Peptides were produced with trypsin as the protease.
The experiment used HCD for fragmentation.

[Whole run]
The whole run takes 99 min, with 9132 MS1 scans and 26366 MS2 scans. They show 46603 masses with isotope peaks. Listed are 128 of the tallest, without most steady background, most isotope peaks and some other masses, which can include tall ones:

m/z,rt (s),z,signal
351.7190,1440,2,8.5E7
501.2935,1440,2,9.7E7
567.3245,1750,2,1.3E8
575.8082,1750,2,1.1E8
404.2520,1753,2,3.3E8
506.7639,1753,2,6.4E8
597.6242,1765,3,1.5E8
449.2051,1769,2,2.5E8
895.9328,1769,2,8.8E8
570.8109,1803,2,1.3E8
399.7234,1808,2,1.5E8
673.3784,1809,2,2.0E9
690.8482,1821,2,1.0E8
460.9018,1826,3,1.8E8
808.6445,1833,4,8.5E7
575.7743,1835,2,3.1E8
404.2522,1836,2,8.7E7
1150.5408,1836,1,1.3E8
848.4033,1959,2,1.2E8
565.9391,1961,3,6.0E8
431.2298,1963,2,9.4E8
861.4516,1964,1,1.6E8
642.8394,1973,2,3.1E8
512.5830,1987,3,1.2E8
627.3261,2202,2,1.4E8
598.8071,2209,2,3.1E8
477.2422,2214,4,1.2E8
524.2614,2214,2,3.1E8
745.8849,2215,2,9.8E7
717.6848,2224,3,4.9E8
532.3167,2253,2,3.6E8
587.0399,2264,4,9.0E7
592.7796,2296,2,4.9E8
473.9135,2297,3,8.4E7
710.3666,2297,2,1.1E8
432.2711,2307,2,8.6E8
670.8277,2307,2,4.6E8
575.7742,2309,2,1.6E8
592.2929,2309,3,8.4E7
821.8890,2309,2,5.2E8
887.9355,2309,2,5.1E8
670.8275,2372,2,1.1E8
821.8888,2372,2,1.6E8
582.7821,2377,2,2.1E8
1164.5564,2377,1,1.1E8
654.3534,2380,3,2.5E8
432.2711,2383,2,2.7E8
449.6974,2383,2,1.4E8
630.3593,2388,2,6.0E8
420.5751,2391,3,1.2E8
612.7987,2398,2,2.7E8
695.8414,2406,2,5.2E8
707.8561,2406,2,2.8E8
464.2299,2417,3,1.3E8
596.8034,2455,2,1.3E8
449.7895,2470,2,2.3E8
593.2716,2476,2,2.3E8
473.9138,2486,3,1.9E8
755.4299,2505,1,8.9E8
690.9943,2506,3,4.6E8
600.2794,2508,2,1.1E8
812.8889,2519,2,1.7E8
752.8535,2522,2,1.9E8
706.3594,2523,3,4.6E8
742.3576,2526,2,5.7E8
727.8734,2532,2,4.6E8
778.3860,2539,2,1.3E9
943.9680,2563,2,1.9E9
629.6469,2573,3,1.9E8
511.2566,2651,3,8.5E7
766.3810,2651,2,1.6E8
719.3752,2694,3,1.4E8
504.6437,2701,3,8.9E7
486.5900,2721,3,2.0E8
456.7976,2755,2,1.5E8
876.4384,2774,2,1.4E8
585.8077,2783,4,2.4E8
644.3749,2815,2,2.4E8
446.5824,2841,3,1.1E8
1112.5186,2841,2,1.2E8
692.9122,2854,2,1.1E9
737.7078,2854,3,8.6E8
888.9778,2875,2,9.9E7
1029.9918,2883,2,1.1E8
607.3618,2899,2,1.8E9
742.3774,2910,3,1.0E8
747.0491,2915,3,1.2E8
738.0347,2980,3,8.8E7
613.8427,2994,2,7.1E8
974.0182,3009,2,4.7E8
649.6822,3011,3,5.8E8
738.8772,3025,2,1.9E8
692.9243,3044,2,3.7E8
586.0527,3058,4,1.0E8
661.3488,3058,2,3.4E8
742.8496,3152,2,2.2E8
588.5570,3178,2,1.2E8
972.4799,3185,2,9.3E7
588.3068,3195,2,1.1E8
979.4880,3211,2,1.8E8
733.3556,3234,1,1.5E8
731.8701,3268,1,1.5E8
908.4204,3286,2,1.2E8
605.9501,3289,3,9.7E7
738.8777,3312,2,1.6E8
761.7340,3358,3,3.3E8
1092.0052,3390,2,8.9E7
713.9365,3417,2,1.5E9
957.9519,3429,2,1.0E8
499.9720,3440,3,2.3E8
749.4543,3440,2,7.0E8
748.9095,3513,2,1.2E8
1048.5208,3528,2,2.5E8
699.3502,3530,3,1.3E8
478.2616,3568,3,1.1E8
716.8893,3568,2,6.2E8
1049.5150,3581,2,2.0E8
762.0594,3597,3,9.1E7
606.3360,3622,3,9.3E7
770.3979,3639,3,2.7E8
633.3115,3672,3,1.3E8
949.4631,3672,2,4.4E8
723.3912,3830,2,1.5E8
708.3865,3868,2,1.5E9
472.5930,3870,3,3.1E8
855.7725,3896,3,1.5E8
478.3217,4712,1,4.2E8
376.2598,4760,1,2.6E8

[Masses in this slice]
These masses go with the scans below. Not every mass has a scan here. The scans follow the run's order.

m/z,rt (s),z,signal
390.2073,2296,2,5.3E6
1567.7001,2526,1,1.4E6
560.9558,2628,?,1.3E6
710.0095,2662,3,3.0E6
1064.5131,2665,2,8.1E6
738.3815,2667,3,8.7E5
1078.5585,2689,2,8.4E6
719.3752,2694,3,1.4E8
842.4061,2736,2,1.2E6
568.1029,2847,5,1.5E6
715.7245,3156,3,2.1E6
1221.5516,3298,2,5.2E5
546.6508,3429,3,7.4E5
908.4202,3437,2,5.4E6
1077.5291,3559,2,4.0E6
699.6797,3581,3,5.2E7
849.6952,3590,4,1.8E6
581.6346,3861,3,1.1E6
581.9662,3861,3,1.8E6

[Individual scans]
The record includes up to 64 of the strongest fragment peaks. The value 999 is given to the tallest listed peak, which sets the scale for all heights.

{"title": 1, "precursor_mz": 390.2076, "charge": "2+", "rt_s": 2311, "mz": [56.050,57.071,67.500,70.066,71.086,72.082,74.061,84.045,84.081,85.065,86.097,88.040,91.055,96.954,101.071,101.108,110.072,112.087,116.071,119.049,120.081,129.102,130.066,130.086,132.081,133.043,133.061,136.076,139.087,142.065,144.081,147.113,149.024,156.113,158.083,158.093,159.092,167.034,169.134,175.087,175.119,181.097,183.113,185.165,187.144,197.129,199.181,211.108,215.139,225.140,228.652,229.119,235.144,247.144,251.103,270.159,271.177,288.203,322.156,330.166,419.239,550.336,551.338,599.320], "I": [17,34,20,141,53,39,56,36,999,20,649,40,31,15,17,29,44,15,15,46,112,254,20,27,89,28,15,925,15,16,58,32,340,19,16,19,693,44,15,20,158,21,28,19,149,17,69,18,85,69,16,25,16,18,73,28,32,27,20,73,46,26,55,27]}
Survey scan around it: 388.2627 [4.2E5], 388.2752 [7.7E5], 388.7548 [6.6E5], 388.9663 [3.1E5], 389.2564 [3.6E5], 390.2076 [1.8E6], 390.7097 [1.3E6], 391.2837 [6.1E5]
Candidates, best first: no confident match

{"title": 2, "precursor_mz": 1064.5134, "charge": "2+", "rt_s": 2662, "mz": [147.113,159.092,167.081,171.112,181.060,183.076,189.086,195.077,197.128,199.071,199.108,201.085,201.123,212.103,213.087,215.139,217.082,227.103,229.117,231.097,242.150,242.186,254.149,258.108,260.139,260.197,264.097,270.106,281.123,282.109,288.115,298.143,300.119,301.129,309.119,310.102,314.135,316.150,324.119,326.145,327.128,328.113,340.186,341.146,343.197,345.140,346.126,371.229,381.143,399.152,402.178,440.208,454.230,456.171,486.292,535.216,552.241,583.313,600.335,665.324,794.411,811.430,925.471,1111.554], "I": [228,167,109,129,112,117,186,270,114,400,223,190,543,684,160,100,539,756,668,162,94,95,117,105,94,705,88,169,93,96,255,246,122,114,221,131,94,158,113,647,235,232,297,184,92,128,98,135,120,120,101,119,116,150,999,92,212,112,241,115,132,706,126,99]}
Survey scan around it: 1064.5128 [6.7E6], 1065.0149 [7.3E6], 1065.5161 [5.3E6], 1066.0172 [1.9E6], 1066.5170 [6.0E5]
Candidates, best first:
1. VESEAGLTETWNPNNPELK, 99%
Identified fragments: 147.11: y1, 159.09: immonium W, 201.12: a2, 229.12: b2, 242.15: int(AGL), 242.19: y2-H2O, 258.11: int(EAG), 260.20: y2, 298.14: b3-H2O, 316.15: b3, 326.15: int(NPN), 328.11: int(ESE-H2O), 340.19: int(PEL), 341.15: int(NPE), 343.20: int(AGLT), 345.14: int(SEAG), 346.13: int(ESE), 371.23: y3-H2O, 402.18: int(TWN), 454.23: int(NPEL), 486.29: y4, 552.24: int(PNNPE), 583.31: y5-NH3, 600.34: y5, 665.32: int(PNNPEL), 794.41: y7-NH3, 811.43: y7, 925.47: y8, 1111.55: y9

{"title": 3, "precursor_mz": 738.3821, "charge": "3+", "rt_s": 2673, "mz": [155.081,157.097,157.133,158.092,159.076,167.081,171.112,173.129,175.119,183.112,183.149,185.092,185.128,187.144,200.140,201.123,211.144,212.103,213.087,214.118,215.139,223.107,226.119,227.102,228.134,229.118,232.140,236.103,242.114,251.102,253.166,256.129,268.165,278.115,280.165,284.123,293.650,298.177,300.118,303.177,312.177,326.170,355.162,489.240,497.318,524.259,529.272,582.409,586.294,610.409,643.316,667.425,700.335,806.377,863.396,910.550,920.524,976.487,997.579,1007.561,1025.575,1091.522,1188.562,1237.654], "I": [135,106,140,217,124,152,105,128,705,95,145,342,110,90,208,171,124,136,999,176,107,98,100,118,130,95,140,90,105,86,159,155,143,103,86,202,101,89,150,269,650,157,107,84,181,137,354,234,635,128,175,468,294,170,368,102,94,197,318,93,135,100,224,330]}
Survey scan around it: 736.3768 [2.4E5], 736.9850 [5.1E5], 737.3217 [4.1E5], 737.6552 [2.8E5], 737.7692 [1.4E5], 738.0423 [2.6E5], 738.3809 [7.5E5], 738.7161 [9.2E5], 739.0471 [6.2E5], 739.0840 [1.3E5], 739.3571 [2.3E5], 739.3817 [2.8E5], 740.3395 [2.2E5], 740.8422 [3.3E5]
Candidates, best first:
1. LRLNIGPSSSPDIYNPE[+57.0215]AGR, 90%
Identified fragments: 158.09: y1-NH3, 175.12: y1, 232.14: y2, 242.11: int(GPS), 253.17: b2-NH3, 268.17: int(IGP), 293.65: y5^2, 300.12: int(SPD), 303.18: y3, 326.17: int(PDI), 355.16: int(PE[+57.0215]A), 489.24: y4, 497.32: b4, 582.41: a5, 586.29: y5, 610.41: b5, 667.43: b6, 700.34: y6, 863.40: y7, 920.52: b9-H2O, 976.49: y8, 997.58: a10, 1007.56: b10-H2O, 1025.58: b10, 1188.56: y10, 1237.65: b12

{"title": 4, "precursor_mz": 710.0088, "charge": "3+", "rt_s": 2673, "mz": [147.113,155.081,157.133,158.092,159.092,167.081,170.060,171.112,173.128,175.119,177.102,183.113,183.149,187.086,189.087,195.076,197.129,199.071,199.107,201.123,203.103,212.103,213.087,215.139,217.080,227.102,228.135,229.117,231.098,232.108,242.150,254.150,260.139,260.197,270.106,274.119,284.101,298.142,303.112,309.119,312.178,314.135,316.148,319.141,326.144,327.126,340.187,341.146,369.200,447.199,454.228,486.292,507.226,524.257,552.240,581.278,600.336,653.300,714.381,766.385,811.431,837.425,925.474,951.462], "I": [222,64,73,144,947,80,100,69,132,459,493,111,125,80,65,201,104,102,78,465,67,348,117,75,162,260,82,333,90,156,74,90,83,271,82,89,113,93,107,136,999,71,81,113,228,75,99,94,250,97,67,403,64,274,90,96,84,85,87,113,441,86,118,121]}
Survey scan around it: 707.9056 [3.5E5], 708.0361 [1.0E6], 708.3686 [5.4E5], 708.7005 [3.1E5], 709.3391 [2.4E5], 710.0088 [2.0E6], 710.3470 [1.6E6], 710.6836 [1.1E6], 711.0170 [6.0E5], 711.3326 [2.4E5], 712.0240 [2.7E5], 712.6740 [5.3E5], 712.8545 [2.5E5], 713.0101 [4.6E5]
The same neutral mass as scan 2, at another charge and at about the same time. The peaks in common include scan 2's b2, b3, y1, y2, y4, y5, y7 and y8.
Candidates, best first:
1. VESEAGLTETWNPNNPELK, 99%
Identified fragments: 147.11: y1, 159.09: immonium W, 201.12: a2, 229.12: b2, 242.15: int(AGL), 260.20: y2, 298.14: b3-H2O, 316.15: b3, 326.14: int(NPN), 340.19: int(PEL), 341.15: int(NPE), 454.23: int(NPEL), 486.29: y4, 552.24: int(PNNPE), 600.34: y5, 714.38: y6, 811.43: y7, 925.47: y8

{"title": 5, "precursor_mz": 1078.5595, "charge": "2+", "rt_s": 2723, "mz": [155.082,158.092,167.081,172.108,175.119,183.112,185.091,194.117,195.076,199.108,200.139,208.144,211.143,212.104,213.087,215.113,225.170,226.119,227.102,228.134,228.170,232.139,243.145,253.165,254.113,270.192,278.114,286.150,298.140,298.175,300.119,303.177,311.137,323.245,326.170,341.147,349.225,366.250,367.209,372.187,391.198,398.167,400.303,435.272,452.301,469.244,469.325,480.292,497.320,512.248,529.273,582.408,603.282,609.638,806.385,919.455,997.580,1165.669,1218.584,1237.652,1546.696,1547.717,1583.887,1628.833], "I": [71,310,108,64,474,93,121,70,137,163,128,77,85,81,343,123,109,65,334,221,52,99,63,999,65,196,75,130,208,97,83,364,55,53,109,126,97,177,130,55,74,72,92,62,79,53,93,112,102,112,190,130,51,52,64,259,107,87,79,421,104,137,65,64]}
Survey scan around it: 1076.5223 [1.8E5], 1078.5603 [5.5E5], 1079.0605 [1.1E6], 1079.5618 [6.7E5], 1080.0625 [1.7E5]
Compared with scan 3, the neutral mass is about 57.02 Da lighter. The peaks in common include scan 3's b4, b12, y1, y2 and y3. Moved by the same mass: that scan's y5 to 529.27, y7 to 806.39, y8 to 919.46.
Candidates, best first:
1. LRLNIGPSSSPDIYNPEAGR, 99%
Identified fragments: 155.08: int(GP), 158.09: y1-NH3, 167.08: int(PS-H2O), 175.12: y1, 185.09: int(PS), 199.11: int(PE-CO), 200.14: int(LN-CO), 212.10: int(NP), 213.09: int(PD), 215.11: y2-NH3, 227.10: int(PE), 228.13: int(LN), 232.14: y2, 253.17: b2-NH3, 270.19: b2, 278.11: int(YN), 286.15: y3-NH3, 298.14: int(PEA), 300.12: int(SPD), 303.18: y3, 326.17: int(PDI), 341.15: int(NPE), 366.25: b3-NH3, 391.20: int(IYN), 469.33: a4, 480.29: b4-NH3, 497.32: b4, 512.25: y5-NH3, 529.27: y5, 806.39: y7, 919.46: y8, 1218.58: y11, 1237.65: b12, 1546.70: y15

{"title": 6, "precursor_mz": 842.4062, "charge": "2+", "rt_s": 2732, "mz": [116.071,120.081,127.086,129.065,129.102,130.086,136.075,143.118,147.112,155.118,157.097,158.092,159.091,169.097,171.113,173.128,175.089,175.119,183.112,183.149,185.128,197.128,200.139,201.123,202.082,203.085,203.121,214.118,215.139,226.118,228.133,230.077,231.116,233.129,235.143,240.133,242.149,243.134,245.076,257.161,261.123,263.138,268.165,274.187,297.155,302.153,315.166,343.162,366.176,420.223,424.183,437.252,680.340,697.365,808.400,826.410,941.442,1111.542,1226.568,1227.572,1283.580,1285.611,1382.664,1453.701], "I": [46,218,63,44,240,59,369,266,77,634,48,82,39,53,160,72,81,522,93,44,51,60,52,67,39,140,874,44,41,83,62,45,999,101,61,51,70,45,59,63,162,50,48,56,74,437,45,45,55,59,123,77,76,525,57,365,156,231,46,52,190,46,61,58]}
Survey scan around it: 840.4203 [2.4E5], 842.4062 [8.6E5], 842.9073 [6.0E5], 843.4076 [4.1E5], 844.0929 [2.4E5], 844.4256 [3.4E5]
Candidates, best first:
1. VMAVGDGIDEPYYVR, 99%
Identified fragments: 129.10: int(VG-CO), 136.08: immonium Y, 143.12: int(AV-CO), 157.10: int(VG), 158.09: y1-NH3, 171.11: int(AV), 175.09: int(MA-CO), 175.12: y1, 203.09: int(MA), 203.12: a2, 228.13: int(AVG), 230.08: int(GDG), 231.12: b2, 233.13: int(PY-CO), 235.14: int(YV-CO), 245.08: int(DE), 257.16: y2-NH3, 261.12: int(PY), 263.14: int(YV), 274.19: y2, 302.15: b3, 343.16: int(AVGD), 420.22: y3-NH3, 424.18: int(PYY), 437.25: y3, 680.34: y5-NH3, 697.37: y5, 808.40: y6-H2O, 826.41: y6, 941.44: y7, 1111.54: y9, 1226.57: y10, 1227.57: y10+i, 1283.58: y11, 1382.66: y12, 1453.70: y13

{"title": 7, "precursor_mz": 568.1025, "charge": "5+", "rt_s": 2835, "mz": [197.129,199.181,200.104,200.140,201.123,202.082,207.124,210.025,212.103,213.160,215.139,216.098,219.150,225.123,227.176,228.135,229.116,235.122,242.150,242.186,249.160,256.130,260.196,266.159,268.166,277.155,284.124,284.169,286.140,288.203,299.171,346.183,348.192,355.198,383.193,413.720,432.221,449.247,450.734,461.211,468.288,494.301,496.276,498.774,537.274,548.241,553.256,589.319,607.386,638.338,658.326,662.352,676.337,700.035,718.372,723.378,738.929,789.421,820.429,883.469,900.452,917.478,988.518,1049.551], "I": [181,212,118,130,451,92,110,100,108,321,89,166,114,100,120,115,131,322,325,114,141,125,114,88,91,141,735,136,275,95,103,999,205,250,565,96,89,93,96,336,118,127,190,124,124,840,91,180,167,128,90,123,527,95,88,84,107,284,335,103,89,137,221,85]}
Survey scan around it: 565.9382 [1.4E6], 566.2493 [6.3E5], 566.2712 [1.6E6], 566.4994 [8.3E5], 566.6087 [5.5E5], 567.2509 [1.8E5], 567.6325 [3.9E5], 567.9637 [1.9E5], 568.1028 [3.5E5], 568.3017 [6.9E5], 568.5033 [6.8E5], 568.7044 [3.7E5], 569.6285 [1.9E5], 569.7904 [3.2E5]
Candidates, best first:
1. ATPGEVLANAFGLRHSQVAQIKSN[+0.9840]GNR, 90%
Identified fragments: 242.15: a3, 256.13: int(TPG), 284.12: int(PGE), 286.14: int(GEV), 299.17: int(LAN), 346.18: y3, 383.19: int(PGEV), 450.73: y8-NH3^2, 461.21: y4, 496.28: int(PGEVL), 548.24: y5, 589.32: y16^3, 638.34: y17^3, 658.33: y6-H2O, 676.34: y6, 700.04: y19^3, 789.42: y7, 883.47: y16^2, 900.45: y8-NH3, 917.48: y8, 988.52: y9, 1049.55: y19^2

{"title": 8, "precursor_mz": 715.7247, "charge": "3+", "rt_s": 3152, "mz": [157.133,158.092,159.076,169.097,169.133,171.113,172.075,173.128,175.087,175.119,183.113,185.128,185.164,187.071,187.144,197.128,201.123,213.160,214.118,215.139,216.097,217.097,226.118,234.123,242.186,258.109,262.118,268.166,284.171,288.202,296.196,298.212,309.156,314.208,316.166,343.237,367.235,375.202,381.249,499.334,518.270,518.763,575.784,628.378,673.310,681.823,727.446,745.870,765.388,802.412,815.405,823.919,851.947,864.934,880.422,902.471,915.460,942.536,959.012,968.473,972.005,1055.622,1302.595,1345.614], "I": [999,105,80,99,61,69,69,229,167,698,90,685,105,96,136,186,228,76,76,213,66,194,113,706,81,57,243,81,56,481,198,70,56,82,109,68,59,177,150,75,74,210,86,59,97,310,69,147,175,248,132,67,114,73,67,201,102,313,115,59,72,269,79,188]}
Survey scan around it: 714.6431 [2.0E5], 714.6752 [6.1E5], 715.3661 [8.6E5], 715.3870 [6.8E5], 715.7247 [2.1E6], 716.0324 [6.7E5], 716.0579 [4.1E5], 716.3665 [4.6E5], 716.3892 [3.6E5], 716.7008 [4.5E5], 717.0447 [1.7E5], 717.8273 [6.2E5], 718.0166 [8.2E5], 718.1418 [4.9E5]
Candidates, best first:
1. AILTVLRPNDRNSYNLER with an M+1 precursor, 60%
Identified fragments: 157.13: a2, 158.09: y1-NH3, 175.12: y1, 185.13: b2, 296.20: int(LTV-H2O), 298.21: b3, 314.21: int(LTV), 381.25: b4-H2O, 815.41: y13-NH3^2, 823.92: y13^2, 864.93: y14-NH3^2, 915.46: y15-NH3^2, 972.01: y16-NH3^2

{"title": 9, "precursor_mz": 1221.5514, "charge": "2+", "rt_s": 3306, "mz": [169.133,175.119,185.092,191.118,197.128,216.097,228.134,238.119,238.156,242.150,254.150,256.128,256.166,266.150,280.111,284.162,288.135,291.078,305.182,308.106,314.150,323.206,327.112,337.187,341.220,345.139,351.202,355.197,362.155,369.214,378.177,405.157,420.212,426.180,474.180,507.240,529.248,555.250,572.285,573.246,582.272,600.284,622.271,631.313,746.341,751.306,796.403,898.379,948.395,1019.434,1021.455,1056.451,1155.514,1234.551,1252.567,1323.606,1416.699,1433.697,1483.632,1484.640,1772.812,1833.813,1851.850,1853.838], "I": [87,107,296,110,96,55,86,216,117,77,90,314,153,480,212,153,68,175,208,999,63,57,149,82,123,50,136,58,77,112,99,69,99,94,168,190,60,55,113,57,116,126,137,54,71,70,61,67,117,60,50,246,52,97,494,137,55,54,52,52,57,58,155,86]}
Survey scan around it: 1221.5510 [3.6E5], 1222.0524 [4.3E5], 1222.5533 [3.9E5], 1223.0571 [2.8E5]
Candidates, best first:
1. FC[+57.0215]PSVPGTLC[+57.0215]APVGTFEDSDGTK, 99%
Identified fragments: 169.13: int(VP-CO), 185.09: int(PS), 197.13: int(VP), 238.12: int(PGT-H2O), 254.15: int(VPG), 256.13: int(PGT), 266.15: int(PSV-H2O), 280.11: a2, 284.16: int(PSV), 305.18: y3, 308.11: b2, 355.20: int(VPGT), 369.21: int(PGTL), 405.16: b3, 420.21: y4, 474.18: b4-H2O, 507.24: y5, 573.25: b5-H2O, 600.28: int(PGTLC[+57.0215]A), 622.27: y6, 631.31: int(PVGTFE), 751.31: y7, 898.38: y8, 1056.45: y10, 1155.51: y11, 1234.55: y12-H2O, 1252.57: y12, 1323.61: y13, 1483.63: y14, 1484.64: y14+i, 1833.81: y18-H2O, 1851.85: y18

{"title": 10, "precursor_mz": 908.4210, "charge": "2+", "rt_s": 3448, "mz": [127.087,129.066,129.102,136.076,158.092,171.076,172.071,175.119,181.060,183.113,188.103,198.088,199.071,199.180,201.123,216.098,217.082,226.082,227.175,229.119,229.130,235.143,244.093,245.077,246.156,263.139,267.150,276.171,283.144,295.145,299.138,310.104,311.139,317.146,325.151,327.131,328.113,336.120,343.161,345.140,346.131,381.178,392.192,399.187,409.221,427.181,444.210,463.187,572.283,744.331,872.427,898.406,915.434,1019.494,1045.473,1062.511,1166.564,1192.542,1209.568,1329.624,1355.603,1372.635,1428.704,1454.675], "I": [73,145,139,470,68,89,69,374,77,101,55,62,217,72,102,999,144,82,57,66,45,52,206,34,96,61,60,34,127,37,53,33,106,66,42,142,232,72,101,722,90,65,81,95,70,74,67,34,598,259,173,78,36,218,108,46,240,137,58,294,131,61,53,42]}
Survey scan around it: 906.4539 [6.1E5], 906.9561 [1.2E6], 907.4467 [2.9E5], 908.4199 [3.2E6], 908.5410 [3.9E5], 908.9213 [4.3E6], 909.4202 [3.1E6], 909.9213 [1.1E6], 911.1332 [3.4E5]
Candidates, best first: unknown

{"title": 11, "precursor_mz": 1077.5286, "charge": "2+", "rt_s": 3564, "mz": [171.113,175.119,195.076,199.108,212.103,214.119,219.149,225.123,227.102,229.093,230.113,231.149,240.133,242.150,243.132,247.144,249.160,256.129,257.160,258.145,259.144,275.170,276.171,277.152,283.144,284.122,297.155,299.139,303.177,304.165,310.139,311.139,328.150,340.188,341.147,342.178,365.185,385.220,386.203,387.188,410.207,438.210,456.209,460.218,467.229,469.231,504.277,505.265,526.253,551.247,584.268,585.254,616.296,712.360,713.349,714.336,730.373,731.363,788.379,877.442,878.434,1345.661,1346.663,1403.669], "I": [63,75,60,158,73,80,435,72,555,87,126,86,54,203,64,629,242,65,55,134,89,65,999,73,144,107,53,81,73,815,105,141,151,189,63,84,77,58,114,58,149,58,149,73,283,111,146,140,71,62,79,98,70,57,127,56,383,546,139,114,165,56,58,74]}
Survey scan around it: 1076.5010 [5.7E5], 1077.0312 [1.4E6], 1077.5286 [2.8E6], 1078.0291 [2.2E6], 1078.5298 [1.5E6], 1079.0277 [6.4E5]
Candidates, best first: no peptide assigned

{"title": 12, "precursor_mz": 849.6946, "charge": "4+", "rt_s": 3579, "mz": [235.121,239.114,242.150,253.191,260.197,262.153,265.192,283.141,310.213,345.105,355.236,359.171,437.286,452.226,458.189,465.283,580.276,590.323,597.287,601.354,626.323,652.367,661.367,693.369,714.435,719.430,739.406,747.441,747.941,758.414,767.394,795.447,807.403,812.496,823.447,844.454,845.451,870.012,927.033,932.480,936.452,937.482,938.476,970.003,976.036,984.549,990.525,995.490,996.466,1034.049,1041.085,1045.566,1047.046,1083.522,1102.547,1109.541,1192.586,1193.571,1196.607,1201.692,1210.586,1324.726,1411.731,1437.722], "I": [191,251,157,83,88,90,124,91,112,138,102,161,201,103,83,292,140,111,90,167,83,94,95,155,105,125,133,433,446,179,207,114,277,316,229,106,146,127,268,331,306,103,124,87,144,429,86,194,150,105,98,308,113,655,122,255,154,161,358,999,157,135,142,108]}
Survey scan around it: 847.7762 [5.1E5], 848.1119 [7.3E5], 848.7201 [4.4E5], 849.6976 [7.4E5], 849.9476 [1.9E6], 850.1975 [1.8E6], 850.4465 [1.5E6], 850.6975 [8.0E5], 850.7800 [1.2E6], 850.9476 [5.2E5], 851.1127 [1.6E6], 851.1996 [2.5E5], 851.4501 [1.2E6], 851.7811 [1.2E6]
Candidates, best first: not identified

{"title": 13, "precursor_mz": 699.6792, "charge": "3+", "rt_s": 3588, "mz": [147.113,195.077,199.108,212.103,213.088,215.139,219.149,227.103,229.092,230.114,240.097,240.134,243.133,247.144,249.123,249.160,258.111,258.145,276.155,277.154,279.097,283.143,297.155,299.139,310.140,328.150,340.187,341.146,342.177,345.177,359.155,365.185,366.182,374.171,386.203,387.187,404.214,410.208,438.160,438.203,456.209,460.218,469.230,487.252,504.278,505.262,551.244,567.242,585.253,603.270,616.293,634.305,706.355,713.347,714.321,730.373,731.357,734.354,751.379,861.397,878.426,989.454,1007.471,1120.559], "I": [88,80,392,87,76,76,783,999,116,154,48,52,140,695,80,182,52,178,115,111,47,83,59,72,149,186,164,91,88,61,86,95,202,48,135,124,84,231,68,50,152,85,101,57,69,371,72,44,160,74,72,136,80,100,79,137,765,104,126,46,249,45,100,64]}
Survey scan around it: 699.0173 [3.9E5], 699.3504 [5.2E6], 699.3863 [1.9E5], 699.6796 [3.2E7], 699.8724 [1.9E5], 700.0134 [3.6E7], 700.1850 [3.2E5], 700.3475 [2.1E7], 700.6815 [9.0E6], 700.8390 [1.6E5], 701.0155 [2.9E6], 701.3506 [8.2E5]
Candidates, best first:
1. VFYLGGNPEIEFPETQEK, 99%
Identified fragments: 147.11: y1, 199.11: int(PE-CO), 212.10: int(NP), 215.14: int(EI-CO), 219.15: a2, 227.10: int(PE), 229.09: int(GGN), 230.11: int(TQ), 240.10: int(QE-H2O), 243.13: int(EI), 247.14: b2, 249.16: int(YL-CO), 258.11: int(QE), 258.15: y2-H2O, 276.16: y2, 277.15: int(YL), 310.14: int(PET-H2O), 328.15: int(PET), 340.19: int(PEI), 341.15: int(NPE), 342.18: int(LGGN), 359.16: int(ETQ), 366.18: y6^2, 374.17: int(EFP), 386.20: y3-H2O, 387.19: y3-NH3, 404.21: y3, 410.21: b3, 456.21: int(PETQ), 469.23: int(PEIE), 487.25: y4-H2O, 505.26: y4, 585.25: int(PETQE), 616.29: y5-H2O, 634.31: y5, 713.35: y6-H2O, 731.36: y6, 734.35: b7-NH3, 751.38: b7, 861.40: y7-NH3, 878.43: y7, 989.45: y8-H2O, 1007.47: y8, 1120.56: y9

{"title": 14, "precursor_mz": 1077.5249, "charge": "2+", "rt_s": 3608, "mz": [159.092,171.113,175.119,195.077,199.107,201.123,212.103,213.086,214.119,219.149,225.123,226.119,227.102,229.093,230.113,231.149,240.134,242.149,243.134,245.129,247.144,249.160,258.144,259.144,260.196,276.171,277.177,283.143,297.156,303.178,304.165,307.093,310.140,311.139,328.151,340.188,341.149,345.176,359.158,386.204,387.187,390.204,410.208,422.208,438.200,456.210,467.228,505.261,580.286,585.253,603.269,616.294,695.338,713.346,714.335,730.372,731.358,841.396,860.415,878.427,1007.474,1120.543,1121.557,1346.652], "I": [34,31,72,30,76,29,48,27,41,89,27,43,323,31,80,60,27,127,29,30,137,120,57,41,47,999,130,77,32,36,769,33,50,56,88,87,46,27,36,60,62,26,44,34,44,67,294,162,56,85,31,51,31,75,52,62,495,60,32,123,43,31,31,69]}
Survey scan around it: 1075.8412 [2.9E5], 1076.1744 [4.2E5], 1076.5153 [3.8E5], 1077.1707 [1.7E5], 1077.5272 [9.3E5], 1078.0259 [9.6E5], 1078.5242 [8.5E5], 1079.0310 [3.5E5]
Candidates, best first:
1. [+57.0215]-VFYLGGNPEIEFPETQEK, 40%
Identified fragments: 171.11: int(LG), 199.11: int(PE-CO), 212.10: int(NP), 225.12: int(EI-H2O), 227.10: int(PE), 229.09: int(GGN), 230.11: int(TQ), 243.13: int(EI), 245.13: int(FP), 258.14: y2-H2O, 276.17: a2, 283.14: int(FY-CO), 304.17: b2, 310.14: int(PET-H2O), 311.14: int(FY), 328.15: int(PET), 340.19: int(PEI), 341.15: int(NPE), 359.16: int(ETQ), 386.20: y3-H2O, 387.19: y3-NH3, 390.20: int(IEF), 456.21: int(PETQ), 467.23: b3, 505.26: y4, 585.25: int(PETQE), 616.29: y5-H2O, 713.35: y6-H2O, 714.34: y6-NH3, 731.36: y6, 860.42: y7-H2O, 878.43: y7, 1007.47: y8, 1120.54: y9, 1121.56: y9+i, 1346.65: y11

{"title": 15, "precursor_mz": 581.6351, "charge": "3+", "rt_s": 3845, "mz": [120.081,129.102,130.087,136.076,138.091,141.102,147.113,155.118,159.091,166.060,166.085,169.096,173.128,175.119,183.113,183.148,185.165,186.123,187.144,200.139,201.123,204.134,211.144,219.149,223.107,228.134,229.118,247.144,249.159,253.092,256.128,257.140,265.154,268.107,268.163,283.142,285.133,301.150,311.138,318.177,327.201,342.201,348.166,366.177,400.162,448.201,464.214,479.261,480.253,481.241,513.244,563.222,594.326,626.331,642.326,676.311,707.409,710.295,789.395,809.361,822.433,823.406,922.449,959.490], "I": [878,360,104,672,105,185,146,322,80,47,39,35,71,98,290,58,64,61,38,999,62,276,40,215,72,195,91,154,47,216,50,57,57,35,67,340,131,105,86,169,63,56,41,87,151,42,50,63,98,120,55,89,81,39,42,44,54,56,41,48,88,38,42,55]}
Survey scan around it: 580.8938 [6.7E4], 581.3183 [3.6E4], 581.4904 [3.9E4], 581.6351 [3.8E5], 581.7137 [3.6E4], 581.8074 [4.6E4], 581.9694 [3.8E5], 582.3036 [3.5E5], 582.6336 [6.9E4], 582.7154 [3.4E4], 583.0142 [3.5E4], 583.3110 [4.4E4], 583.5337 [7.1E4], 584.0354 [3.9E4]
Candidates, best first:
1. NLVFYFHDILYNGK, 99%
Identified fragments: 120.08: immonium F, 129.10: y1-H2O, 130.09: y1-NH3, 136.08: immonium Y, 147.11: y1, 186.12: y2-H2O, 200.14: a2, 201.12: int(DI-CO), 204.13: y2, 219.15: int(VF-CO), 228.13: b2, 229.12: int(DI), 247.14: int(VF), 253.09: int(HD), 257.14: int(FH-CO), 283.14: int(FY-CO), 285.13: int(FH), 301.15: y3-NH3, 311.14: int(FY), 318.18: y3, 327.20: b3, 342.20: int(DIL), 366.18: int(HDI), 400.16: int(FHD), 448.20: int(YFH), 464.21: y4-NH3, 479.26: int(HDIL), 480.25: y8^2, 481.24: y4, 513.24: int(FHDI), 563.22: int(YFHD), 594.33: y5, 707.41: y6, 822.43: y7, 959.49: y8

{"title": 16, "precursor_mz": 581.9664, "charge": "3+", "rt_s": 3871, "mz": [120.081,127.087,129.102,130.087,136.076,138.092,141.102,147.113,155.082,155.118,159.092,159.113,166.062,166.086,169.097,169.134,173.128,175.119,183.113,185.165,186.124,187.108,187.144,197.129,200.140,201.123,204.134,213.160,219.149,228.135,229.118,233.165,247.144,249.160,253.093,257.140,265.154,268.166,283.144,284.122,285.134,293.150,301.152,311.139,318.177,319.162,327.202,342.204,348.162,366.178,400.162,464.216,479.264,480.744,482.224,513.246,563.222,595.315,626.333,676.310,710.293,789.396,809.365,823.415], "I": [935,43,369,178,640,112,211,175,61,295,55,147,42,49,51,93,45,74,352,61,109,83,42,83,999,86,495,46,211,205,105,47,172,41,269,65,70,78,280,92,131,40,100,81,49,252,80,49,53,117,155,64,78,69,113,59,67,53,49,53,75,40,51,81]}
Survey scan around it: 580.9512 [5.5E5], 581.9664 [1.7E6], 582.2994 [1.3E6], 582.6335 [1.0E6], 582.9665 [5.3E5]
Relative to scan 15, this peptide measures about 0.99 Da heavier. Shared peaks include scan 15's b2, b3, y1 and y2. Moved by the same mass, divided by the ion's charge: that scan's y3 to 319.16, y4 to 482.22, y5 to 595.32, y7 to 823.42, y8^2 to 480.74.
Candidates, best first:
1. NLVFYFHDILYN[+0.9840]GK, 90%
Identified fragments: 120.08: immonium F, 129.10: y1-H2O, 130.09: y1-NH3, 136.08: immonium Y, 147.11: y1, 185.17: int(LV-CO), 186.12: y2-H2O, 187.11: y2-NH3, 200.14: a2, 201.12: int(DI-CO), 204.13: y2, 213.16: int(LV), 219.15: int(VF-CO), 228.14: b2, 229.12: int(DI), 247.14: int(VF), 253.09: int(HD), 257.14: int(FH-CO), 283.14: int(FY-CO), 285.13: int(FH), 301.15: y3-H2O, 311.14: int(FY), 319.16: y3, 327.20: b3, 342.20: int(DIL), 366.18: int(HDI), 400.16: int(FHD), 464.22: y4-H2O, 479.26: int(HDIL), 480.74: y8^2, 482.22: y4, 513.25: int(FHDI), 563.22: int(YFHD), 595.32: y5, 823.42: y7

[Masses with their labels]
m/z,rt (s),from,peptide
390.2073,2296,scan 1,not assigned
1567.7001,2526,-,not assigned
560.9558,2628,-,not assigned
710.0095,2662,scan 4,VESEAGLTETWNPNNPELK
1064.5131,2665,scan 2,VESEAGLTETWNPNNPELK
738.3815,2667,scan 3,LRLNIGPSSSPDIYNPE[+57.0215]AGR
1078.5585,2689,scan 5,LRLNIGPSSSPDIYNPEAGR
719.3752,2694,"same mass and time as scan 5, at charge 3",LRLNIGPSSSPDIYNPEAGR
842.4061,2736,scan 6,VMAVGDGIDEPYYVR
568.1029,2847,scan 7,ATPGEVLANAFGLRHSQVAQIKSN[+0.9840]GNR
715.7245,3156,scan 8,AILTVLRPNDRNSYNLER with an M+1 precursor (uncertain)
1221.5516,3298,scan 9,FC[+57.0215]PSVPGTLC[+57.0215]APVGTFEDSDGTK
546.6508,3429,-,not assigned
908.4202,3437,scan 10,not assigned
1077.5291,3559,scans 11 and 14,[+57.0215]-VFYLGGNPEIEFPETQEK (only a guess)
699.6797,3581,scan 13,VFYLGGNPEIEFPETQEK
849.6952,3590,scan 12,not assigned
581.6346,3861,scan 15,NLVFYFHDILYNGK
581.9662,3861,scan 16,NLVFYFHDILYN[+0.9840]GK